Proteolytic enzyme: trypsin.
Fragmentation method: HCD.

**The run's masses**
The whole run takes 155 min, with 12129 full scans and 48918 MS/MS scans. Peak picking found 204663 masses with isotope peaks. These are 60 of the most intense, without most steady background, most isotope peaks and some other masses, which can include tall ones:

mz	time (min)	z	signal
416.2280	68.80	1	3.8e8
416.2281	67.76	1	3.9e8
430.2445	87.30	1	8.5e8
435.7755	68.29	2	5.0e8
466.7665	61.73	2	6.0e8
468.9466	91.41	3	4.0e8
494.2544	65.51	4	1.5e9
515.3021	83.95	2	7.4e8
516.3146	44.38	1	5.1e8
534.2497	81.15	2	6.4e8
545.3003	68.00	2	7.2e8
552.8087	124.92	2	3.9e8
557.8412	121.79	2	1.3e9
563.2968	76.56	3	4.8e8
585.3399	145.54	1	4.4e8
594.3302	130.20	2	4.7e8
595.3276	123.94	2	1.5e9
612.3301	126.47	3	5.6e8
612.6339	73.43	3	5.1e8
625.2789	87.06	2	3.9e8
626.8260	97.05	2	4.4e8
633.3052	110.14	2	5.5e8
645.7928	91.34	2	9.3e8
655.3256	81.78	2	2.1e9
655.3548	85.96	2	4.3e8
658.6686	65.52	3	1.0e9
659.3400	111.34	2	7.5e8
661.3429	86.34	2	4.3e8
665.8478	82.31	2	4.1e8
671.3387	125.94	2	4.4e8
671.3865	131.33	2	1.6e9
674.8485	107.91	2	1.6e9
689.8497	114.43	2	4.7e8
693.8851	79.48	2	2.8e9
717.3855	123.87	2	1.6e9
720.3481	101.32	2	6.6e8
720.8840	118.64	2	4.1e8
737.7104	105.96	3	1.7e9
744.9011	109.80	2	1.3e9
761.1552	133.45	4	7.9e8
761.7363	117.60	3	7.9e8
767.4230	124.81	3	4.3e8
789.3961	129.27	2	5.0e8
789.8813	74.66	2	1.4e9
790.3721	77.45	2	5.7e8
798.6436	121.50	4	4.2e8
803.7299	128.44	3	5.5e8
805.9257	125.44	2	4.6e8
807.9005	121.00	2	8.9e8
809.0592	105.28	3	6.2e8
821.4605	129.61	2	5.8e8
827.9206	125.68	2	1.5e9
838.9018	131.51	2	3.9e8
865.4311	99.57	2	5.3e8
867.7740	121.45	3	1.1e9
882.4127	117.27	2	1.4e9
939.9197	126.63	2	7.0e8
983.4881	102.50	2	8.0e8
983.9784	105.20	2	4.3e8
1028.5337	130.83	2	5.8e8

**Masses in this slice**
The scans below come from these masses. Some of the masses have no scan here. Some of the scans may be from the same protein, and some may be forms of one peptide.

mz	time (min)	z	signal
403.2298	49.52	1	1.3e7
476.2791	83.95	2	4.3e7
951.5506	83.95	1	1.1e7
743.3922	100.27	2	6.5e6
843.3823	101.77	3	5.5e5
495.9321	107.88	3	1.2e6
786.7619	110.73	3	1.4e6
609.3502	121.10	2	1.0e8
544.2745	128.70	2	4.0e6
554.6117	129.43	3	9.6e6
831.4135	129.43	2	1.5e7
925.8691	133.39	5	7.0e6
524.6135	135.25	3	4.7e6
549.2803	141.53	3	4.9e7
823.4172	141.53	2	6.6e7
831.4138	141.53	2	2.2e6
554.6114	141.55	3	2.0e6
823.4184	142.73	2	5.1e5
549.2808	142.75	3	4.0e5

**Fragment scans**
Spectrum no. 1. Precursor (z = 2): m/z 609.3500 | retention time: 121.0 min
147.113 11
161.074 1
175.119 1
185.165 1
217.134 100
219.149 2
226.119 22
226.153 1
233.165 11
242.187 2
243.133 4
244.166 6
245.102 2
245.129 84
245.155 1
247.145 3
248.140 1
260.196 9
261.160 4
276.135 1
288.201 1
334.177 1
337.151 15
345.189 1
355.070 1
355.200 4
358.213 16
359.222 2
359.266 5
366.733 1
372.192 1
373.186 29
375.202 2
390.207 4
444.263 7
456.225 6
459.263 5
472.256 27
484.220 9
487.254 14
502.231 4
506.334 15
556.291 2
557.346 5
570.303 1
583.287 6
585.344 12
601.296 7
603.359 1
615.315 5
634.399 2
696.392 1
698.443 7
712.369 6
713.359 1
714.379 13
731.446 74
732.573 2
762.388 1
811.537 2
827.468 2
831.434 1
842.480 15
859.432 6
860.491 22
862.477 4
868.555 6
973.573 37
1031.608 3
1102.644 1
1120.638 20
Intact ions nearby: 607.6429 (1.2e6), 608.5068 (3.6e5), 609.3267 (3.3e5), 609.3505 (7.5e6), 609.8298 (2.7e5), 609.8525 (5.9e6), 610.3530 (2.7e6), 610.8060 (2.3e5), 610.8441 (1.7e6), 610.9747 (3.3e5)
Proposed sequence: PFIEPQFVLK, 99%
Fragment assignments:
147.113 → y1
217.134 → a2
219.149 → internal FV-28
226.119 → internal PQ
233.165 → internal FI-28
242.187 → y2-18
243.133 → internal IE
245.129 → b2
247.145 → internal FV
248.140 → internal QF-28
260.196 → y2
261.160 → internal FI
276.135 → internal QF
358.213 → b3
359.266 → y3
373.186 → internal PQF
375.202 → internal QFV
459.263 → a4
472.256 → internal PQFV
487.254 → b4
502.231 → internal EPQF
506.334 → y4
585.344 → internal PQFVL
634.399 → y5
712.369 → b6
731.446 → y6
842.480 → y7-18
859.432 → b7
860.491 → y7
973.573 → y8
1120.638 → y9

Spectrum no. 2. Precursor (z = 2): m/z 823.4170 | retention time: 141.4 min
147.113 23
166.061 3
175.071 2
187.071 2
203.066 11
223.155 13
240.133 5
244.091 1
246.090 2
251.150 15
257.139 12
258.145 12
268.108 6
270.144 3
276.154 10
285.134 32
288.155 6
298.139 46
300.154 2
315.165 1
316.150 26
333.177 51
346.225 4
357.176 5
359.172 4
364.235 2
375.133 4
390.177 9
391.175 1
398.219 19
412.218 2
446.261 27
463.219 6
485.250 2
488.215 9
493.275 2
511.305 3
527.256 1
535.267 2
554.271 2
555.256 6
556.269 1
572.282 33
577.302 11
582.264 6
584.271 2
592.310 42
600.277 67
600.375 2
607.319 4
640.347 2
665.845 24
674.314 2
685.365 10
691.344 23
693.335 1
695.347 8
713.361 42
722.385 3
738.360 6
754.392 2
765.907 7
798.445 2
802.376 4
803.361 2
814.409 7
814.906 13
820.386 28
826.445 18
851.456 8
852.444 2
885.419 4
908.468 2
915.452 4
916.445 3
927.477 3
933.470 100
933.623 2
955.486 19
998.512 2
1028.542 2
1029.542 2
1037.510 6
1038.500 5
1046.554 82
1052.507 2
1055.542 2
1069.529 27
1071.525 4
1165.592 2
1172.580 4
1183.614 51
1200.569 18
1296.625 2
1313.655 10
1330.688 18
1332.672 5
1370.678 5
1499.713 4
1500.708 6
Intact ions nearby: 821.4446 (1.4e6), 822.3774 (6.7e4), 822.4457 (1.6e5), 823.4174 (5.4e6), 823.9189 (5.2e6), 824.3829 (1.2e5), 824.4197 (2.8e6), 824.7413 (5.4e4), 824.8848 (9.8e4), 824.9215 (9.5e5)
Proposed sequence: DSIFHILENMLGEK, 99%
Fragment assignments:
147.113 → y1
175.071 → a2
187.071 → internal GE
203.066 → b2
223.155 → internal HI-28
244.091 → internal EN
246.090 → internal NM
251.150 → internal HI
257.139 → internal FH-28
258.145 → y2-18
276.154 → y2
285.134 → internal FH
288.155 → a3
298.139 → b3-18
300.154 → internal LGE
315.165 → y3-18
316.150 → b3
333.177 → y3
357.176 → internal LEN
359.172 → internal NML
364.235 → internal HIL
375.133 → internal ENM
398.219 → internal IFH
446.261 → y4
463.219 → b4
485.250 → internal SIFH
488.215 → internal LENM
493.275 → internal HILE
511.305 → internal IFHI
535.267 → b9(2+)
572.282 → a5
577.302 → y5
582.264 → b5-18
592.310 → y10(2+)
600.277 → b5
665.845 → y11(2+)
674.314 → y6-17
685.365 → a6
691.344 → y6
695.347 → b6-18
713.361 → b6
722.385 → y12(2+)
765.907 → y13(2+)
798.445 → a7
802.376 → y7-18
803.361 → y7-17
814.409 → precursor-18(2+)
814.906 → precursor-17(2+)
820.386 → y7
826.445 → b7
915.452 → y8-18
916.445 → y8-17
933.470 → y8
955.486 → b8
1028.542 → y9-18
1029.542 → y9-18 M+1
1046.554 → y9
1052.507 → b9-17
1069.529 → b9
1165.592 → y10-18
1172.580 → a10
1183.614 → y10
1200.569 → b10
1296.625 → b11-17
1313.655 → b11
1330.688 → y11
1370.678 → b12
1499.713 → b13
1500.708 → b13 M+1

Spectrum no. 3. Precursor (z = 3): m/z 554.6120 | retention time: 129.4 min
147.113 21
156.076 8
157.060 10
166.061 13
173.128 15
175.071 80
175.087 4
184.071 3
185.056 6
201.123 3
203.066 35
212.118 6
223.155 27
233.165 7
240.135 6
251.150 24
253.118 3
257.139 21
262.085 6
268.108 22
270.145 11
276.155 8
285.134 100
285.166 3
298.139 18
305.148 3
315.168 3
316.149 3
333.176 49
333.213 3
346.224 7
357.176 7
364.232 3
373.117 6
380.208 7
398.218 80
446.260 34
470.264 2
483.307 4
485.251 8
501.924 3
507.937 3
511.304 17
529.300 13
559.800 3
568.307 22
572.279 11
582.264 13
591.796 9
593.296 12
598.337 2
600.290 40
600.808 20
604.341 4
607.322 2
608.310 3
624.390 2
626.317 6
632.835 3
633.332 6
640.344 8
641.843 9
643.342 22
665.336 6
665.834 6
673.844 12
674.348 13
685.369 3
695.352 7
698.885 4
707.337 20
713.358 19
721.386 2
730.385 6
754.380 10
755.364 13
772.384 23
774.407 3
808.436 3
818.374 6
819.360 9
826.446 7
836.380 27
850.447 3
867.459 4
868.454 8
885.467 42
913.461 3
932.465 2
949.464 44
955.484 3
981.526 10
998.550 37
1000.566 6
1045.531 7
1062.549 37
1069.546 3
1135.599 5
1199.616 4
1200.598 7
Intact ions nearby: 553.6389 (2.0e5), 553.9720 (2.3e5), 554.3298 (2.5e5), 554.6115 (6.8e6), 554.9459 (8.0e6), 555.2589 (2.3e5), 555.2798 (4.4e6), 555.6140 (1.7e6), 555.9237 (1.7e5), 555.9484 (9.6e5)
Relative to scan 2, this peptide measures about 15.99 Da heavier. The peaks in common include that scan's b3, b6, b7, b8, y1, y2, y3 and y4. Moved by the same mass: that scan's y5 to 593.296, y6 to 707.337, y7 to 836.380, y8 to 949.464, y9 to 1062.549.
Proposed sequence: DSIFHILENM(+15.99)LGEK, 99%
Fragment assignments:
147.113 → y1
175.071 → a2
185.056 → b2-18
203.066 → b2
276.155 → y2
298.139 → b3-18
315.168 → y3-18
316.149 → b3
333.176 → y3
357.176 → internal LEN
364.232 → internal HIL
398.218 → internal IFH
446.260 → y4
470.264 → internal ILEN
485.251 → internal SIFH
511.304 → internal IFHI
529.300 → y5-64
582.264 → b5-18
591.796 → y10-17(2+)
593.296 → y5
641.843 → y11-64(2+)
643.342 → y6-64
673.844 → y11(2+)
674.348 → y11(2+) M+1
685.369 → a6
695.352 → b6-18
707.337 → y6
713.358 → b6
721.386 → y12-18(2+)
730.385 → y12(2+)
772.384 → y7-64
808.436 → b7-18
818.374 → y7-18
819.360 → y7-17
826.446 → b7
836.380 → y7
885.467 → y8-64
949.464 → y8
955.484 → b8
998.550 → y9-64
1045.531 → y9-17
1062.549 → y9
1199.616 → y10

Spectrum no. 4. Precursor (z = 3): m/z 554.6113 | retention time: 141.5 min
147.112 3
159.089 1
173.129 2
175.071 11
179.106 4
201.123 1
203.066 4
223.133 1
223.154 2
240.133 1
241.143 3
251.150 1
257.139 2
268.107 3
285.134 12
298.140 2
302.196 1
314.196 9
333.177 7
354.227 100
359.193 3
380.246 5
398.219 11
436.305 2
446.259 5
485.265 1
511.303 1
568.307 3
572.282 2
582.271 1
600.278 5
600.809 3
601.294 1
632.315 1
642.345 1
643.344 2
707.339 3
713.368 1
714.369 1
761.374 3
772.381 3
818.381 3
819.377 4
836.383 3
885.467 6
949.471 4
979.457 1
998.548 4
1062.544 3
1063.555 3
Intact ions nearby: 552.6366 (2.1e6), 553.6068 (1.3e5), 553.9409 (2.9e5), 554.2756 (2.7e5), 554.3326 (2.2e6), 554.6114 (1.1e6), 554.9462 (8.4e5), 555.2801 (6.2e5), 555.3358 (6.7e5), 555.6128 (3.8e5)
The same precursor as scan 3, but 12 min later. Shared peaks include scan 3's b6, y1, y3, y4, y6, y7, y8 and y9.
Proposed sequence: DSIFHILENM(+15.99)LGEK, 99%
Fragment assignments:
147.112 → y1
175.071 → a2
203.066 → b2
298.140 → b3-18
333.177 → y3
398.219 → internal IFH
446.259 → y4
511.303 → internal IFHI
572.282 → a5
582.271 → b5-18
600.278 → b5
643.344 → y6-64
707.339 → y6
713.368 → b6
772.381 → y7-64
818.381 → y7-18
836.383 → y7
885.467 → y8-64
949.471 → y8
998.548 → y9-64
1062.544 → y9
1063.555 → y9 M+1

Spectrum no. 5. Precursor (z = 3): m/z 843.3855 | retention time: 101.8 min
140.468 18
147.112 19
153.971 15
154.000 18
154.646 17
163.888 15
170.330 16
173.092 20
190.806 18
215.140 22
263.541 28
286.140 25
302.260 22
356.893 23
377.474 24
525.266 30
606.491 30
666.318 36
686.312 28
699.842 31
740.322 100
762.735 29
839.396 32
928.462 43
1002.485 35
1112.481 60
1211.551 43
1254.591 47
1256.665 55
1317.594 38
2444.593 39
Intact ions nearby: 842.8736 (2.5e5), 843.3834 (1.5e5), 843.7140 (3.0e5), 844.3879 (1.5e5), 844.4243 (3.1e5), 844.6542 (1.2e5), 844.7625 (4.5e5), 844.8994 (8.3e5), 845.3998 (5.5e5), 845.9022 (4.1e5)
Proposed sequence: HTSIN(+0.98)GEVSDAVGEM(+15.99)TNMIYGSAK, 45%; HTSIN(+0.98)GEVSDAVGEMTNM(+15.99)IYGSAK, 35%
The doubt is over which residue is modified.
Fragment assignments for the first candidate:
147.112 → y1
173.092 → y4-17(2+)
286.140 → internal IN(+0.98)G
525.266 → y5
740.322 → b7
839.396 → b8
1112.481 → b11
1211.551 → b12
1317.594 → y12

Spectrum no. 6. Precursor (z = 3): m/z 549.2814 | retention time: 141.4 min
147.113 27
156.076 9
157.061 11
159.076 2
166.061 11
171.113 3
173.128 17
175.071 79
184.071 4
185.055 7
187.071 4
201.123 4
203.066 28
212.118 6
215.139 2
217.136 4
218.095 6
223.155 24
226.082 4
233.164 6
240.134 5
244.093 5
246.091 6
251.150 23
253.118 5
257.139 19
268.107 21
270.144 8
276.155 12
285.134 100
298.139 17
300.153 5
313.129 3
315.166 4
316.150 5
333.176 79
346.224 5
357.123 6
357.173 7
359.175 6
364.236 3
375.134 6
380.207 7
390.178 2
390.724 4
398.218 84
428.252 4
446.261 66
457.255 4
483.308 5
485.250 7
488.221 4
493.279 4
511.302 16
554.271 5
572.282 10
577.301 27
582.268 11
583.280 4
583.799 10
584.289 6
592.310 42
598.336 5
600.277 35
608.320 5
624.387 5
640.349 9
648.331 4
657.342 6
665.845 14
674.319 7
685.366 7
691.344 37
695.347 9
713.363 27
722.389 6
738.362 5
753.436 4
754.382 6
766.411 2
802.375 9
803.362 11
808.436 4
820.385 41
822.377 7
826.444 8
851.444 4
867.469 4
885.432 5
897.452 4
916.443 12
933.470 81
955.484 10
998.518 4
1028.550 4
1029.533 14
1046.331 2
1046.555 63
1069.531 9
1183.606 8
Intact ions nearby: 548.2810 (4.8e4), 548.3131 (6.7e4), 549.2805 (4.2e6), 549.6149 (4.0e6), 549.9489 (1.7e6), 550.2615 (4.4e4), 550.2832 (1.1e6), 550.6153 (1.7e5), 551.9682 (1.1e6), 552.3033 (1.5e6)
Same neutral mass as scan 2, at another charge and at about the same time. Shared peaks include that scan's y6, y7, y8, y9, y10, y10(2+), y11(2+) and y12(2+).
Proposed sequence: DSIFHILENMLGEK, 99%
Fragment assignments:
147.113 → y1
159.076 → internal GE-28
171.113 → internal LG
173.128 → internal SI-28
175.071 → a2
185.055 → b2-18
187.071 → internal GE
201.123 → internal SI
203.066 → b2
218.095 → internal NM-28
223.155 → internal HI-28
226.082 → internal EN-18
244.093 → internal EN
246.091 → internal NM
251.150 → internal HI
257.139 → internal FH-28
276.155 → y2
285.134 → internal FH
298.139 → b3-18
300.153 → internal LGE
315.166 → y3-18
316.150 → b3
333.176 → y3
357.123 → internal ENM-18
359.175 → internal NML
364.236 → internal HIL
375.134 → internal ENM
398.218 → internal IFH
428.252 → y4-18
446.261 → y4
485.250 → internal SIFH
493.279 → internal HILE
511.302 → internal IFHI
572.282 → a5
577.301 → y5
582.268 → b5-18
583.799 → y10-17(2+)
592.310 → y10(2+)
600.277 → b5
648.331 → b11-18(2+)
665.845 → y11(2+)
674.319 → y6-17
685.366 → a6
691.344 → y6
695.347 → b6-18
713.363 → b6
722.389 → y12(2+)
802.375 → y7-18
803.362 → y7-17
808.436 → b7-18
820.385 → y7
826.444 → b7
916.443 → y8-17
933.470 → y8
955.484 → b8
1028.550 → y9-18
1029.533 → y9-17
1046.555 → y9
1069.531 → b9
1183.606 → y10

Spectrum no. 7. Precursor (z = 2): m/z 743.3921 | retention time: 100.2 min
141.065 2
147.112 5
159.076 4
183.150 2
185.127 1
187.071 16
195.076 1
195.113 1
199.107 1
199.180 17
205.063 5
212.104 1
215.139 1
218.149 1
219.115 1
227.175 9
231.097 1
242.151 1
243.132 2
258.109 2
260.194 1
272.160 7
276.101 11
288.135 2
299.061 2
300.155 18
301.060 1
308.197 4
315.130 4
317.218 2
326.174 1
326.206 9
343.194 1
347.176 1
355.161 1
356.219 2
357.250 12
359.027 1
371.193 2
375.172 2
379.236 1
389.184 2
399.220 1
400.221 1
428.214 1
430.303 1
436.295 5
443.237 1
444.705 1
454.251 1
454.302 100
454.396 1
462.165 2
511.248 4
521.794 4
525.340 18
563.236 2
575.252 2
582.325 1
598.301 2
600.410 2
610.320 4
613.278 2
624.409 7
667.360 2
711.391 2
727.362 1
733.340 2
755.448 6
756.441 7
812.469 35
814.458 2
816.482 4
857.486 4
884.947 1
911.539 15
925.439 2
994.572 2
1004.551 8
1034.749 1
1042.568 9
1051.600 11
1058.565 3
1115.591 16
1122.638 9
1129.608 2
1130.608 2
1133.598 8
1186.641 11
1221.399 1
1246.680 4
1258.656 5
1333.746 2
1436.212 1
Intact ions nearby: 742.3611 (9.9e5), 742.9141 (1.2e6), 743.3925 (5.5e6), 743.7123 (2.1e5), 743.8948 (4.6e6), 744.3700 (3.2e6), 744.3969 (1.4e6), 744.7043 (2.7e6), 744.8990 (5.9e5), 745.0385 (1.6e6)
Proposed sequence: GEIAGM(+15.99)VGMVAPPLK, 99%
Fragment assignments:
147.112 → y1
159.076 → a2
185.127 → internal IA
187.071 → b2
195.113 → internal PP
205.063 → internal GM(+15.99)
215.139 → internal EI-28
242.151 → internal IAG
243.132 → internal EI
260.194 → y2
272.160 → a3
276.101 → internal AGM(+15.99)
288.135 → internal VGM
300.155 → b3
308.197 → internal PPL
343.194 → a4
357.250 → y3
371.193 → b4
375.172 → internal AGM(+15.99)V
379.236 → internal APPL
389.184 → internal IAGM(+15.99)
400.221 → a5
428.214 → b5
436.295 → y4-18
454.302 → y4
511.248 → b6-64
525.340 → y5
575.252 → b6
610.320 → b7-64
624.409 → y6
711.391 → precursor-64(2+)
755.448 → y7
812.469 → y8
911.539 → y9
994.572 → y10-64
1051.600 → y11-64
1058.565 → y10
1115.591 → y11
1122.638 → y12-64
1186.641 → y12
Likely interfering peptide: LIESPETDGLIVAK [z=2] - y2 218.149, b2 227.175, y3 317.218, b3 356.219, y4 430.303, y6 600.410, y8 816.482, y11 1129.608, y12 1258.656

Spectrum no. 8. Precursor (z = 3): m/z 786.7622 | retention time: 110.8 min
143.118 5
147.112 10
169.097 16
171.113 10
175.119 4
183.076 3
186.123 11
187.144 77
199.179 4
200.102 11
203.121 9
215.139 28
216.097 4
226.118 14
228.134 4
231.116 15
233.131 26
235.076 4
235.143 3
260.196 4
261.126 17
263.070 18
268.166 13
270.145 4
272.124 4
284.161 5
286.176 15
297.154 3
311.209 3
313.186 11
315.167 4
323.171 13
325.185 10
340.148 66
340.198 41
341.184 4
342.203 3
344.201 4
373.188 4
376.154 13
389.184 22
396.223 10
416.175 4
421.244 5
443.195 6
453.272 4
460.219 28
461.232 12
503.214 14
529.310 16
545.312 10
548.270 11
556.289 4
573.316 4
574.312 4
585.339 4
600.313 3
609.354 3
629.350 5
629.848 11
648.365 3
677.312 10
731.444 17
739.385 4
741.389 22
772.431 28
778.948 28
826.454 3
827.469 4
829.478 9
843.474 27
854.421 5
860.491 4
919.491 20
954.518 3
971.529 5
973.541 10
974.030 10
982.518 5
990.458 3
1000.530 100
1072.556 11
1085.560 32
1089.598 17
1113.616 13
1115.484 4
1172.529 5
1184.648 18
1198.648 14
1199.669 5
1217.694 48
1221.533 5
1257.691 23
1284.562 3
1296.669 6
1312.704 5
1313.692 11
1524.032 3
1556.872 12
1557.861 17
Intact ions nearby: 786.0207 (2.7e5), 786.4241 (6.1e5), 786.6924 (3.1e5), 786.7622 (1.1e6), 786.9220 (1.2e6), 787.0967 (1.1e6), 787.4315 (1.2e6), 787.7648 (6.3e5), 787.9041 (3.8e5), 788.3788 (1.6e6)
Compared with scan 1, this peptide measures about 1140.58 Da heavier. The peaks in common include scan 1's y1, y2, y6 and y7.
Proposed sequence: TIAQTDATPGK(+57.02)PFIEPQFVLK, 70%
Fragment assignments:
147.112 → y1
187.144 → a2
215.139 → b2
260.196 → y2
268.166 → b3-18
270.145 → internal ATP
286.176 → b3
313.186 → internal IAQ
340.198 → internal PGK(+57.02)
373.188 → internal PQF
396.223 → b4-18
416.175 → internal AQTD
585.339 → internal PQFVL
609.354 → y10(2+)
731.444 → y6
741.389 → b14-17(2+)
778.948 → y13(2+)
829.478 → y14(2+)
843.474 → y7-17
854.421 → b16-17(2+)
860.491 → y7
1000.530 → b18(2+)
1072.556 → y19(2+)
1199.669 → y10-18
1217.694 → y10
1556.872 → y13

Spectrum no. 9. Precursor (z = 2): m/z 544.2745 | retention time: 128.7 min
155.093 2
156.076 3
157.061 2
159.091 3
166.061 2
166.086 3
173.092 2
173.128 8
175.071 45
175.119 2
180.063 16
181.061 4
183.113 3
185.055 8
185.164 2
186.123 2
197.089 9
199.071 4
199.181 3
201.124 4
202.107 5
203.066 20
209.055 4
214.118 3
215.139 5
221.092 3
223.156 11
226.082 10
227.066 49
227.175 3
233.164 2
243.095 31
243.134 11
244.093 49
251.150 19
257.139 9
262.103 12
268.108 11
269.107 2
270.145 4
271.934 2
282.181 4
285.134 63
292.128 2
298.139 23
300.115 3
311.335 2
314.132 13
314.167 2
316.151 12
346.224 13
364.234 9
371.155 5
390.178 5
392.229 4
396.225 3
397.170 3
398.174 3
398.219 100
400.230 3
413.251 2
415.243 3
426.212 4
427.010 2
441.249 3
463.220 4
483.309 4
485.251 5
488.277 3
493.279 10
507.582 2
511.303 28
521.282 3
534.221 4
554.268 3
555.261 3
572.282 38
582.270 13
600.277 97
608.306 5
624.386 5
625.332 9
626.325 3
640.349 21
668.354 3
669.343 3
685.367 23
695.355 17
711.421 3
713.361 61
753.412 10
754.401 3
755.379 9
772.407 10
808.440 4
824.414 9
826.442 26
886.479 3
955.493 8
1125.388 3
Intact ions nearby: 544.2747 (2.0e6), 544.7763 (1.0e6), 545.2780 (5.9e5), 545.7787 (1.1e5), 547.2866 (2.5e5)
Relative to scan 2, this peptide measures about 558.29 Da lighter. Shared peaks include that scan's b2, b3, b4, b5, b6, b7 and b8. Shifted by that mass: that scan's y7 to 262.103 (y2 here), y9 to 488.277 (y4 here), y10 to 625.332 (y5 here), y11 to 772.407 (y6 here).
Proposed sequence: DSIFHILEN, 99%
Fragment assignments:
175.071 → a2
185.055 → b2-18
203.066 → b2
244.093 → y2-18
262.103 → y2
298.139 → b3-18
316.151 → b3
364.234 → internal HIL
398.219 → internal IFH
463.220 → b4
485.251 → internal SIFH
488.277 → y4
493.279 → internal HILE
511.303 → internal IFHI
572.282 → a5
582.270 → b5-18
600.277 → b5
608.306 → y5-17
625.332 → y5
685.367 → a6
695.355 → b6-18
713.361 → b6
754.401 → y6-18
755.379 → y6-17
772.407 → y6
808.440 → b7-18
826.442 → b7
955.493 → b8

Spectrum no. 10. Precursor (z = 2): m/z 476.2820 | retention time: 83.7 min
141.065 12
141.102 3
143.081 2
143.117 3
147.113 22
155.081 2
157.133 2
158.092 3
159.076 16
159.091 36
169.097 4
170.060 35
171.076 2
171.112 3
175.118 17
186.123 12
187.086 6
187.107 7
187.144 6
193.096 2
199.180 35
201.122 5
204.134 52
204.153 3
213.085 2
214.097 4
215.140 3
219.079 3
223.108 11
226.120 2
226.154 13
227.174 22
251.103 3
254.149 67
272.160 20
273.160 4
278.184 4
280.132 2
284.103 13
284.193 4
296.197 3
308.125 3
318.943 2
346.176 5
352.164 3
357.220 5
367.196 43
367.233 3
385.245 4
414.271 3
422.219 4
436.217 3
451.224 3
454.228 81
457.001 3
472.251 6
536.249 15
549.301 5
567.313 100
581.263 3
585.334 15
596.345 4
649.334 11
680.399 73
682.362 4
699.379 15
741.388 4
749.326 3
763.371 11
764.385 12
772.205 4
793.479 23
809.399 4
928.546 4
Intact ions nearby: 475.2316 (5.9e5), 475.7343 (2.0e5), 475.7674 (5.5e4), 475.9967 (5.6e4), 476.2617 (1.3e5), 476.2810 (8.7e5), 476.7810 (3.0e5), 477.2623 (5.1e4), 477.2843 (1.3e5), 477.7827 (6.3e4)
Proposed sequence: GTLLISYGK, 90%
Fragment assignments:
141.065 → b2-18
147.113 → y1
159.076 → b2
186.123 → y2-18
187.107 → y2-17
187.144 → internal TL-28
199.180 → internal LL-28
201.122 → internal IS
204.134 → y2
215.140 → internal TL
223.108 → internal SY-28
227.174 → internal LL
251.103 → internal SY
254.149 → b3-18
272.160 → b3
308.125 → internal SYG
367.196 → y3
367.233 → b4-18
385.245 → b4
436.217 → y4-18
454.228 → y4
549.301 → y5-18
567.313 → y5
680.399 → y6
793.479 → y7

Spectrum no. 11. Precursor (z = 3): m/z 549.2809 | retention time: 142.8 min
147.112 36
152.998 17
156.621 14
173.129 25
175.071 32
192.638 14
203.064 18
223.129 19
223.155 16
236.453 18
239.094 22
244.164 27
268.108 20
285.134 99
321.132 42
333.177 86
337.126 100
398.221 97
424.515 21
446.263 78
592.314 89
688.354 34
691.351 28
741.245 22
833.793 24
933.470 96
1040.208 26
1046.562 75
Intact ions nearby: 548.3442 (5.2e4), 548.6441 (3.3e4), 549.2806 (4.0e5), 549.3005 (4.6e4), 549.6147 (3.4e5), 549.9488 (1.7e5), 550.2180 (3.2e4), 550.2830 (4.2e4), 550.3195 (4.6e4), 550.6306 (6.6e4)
Same neutral mass as scan 2, at another charge. The peaks in common include scan 2's b2, y1, y3, y4, y6, y8, y9 and y10(2+).
Proposed sequence: DSIFHILENMLGEK, 99%
Fragment assignments:
147.112 → y1
175.071 → a2
203.064 → b2
285.134 → internal FH
333.177 → y3
398.221 → internal IFH
446.263 → y4
592.314 → y10(2+)
691.351 → y6
933.470 → y8
1046.562 → y9

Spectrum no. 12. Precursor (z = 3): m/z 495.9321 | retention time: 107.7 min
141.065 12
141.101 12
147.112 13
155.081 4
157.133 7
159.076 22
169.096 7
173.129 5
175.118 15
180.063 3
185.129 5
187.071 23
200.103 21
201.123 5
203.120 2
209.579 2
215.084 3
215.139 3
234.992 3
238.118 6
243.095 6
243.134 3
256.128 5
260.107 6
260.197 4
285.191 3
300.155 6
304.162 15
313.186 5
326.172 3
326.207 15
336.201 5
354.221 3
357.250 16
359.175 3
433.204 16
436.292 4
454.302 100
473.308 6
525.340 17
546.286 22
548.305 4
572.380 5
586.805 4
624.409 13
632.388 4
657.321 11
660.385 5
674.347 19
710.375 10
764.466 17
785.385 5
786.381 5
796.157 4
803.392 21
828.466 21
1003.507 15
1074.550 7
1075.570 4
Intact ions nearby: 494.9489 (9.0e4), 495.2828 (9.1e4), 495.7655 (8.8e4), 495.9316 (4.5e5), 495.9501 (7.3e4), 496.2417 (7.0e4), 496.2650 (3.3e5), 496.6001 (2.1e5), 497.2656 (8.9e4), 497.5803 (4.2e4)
The same neutral mass as scan 7, in a different charge state, but 7 min later. A modification may sit on another residue here, which would move the fragments between the two sites. The peaks in common include that scan's b2, b3, y1, y2, y3, y4, y5 and y6.
Proposed sequence: GEIAGMVGM(+15.99)VAPPLK, 98%
Fragment assignments:
147.112 → y1
159.076 → a2
187.071 → b2
260.107 → internal AGM
260.197 → y2
300.155 → b3
357.250 → y3
359.175 → internal AGMV
436.292 → y4-18
454.302 → y4
525.340 → y5
624.409 → y6
764.466 → y8-64
828.466 → y8

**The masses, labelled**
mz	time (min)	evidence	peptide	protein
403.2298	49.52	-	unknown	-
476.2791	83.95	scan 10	GTLLISYGK	cheX
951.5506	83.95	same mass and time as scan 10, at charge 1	GTLLISYGK	cheX
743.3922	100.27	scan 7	GEIAGM(+15.99)VGMVAPPLK	cheX
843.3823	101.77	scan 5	HTSIN(+0.98)GEVSDAVGEM(+15.99)TNMIYGSAK (only a guess)	cheX, if the peptide is right
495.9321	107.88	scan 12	GEIAGMVGM(+15.99)VAPPLK	cheX
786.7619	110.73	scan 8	TIAQTDATPGK(+57.02)PFIEPQFVLK (uncertain)	cheX, if the peptide is right
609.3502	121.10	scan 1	PFIEPQFVLK	cheX
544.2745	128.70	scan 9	DSIFHILEN	cheX
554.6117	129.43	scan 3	DSIFHILENM(+15.99)LGEK	cheX
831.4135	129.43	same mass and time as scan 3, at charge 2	DSIFHILENM(+15.99)LGEK	cheX
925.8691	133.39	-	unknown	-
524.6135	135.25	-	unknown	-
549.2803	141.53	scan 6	DSIFHILENMLGEK	cheX
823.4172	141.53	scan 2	DSIFHILENMLGEK	cheX
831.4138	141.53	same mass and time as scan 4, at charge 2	DSIFHILENM(+15.99)LGEK	cheX
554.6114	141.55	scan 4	DSIFHILENM(+15.99)LGEK	cheX
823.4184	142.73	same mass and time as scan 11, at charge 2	DSIFHILENMLGEK	cheX
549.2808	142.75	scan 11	DSIFHILENMLGEK	cheX

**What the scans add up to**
- Scans 1, 2, 3, 4, 6, 7, 9, 10, 11 and 12: 5 peptides of Putative chemotaxis protein CheX (cheX, Q6MM24). These scans cover residues 42-89 of its 166 residues. Scans 5 and 8 may belong here too.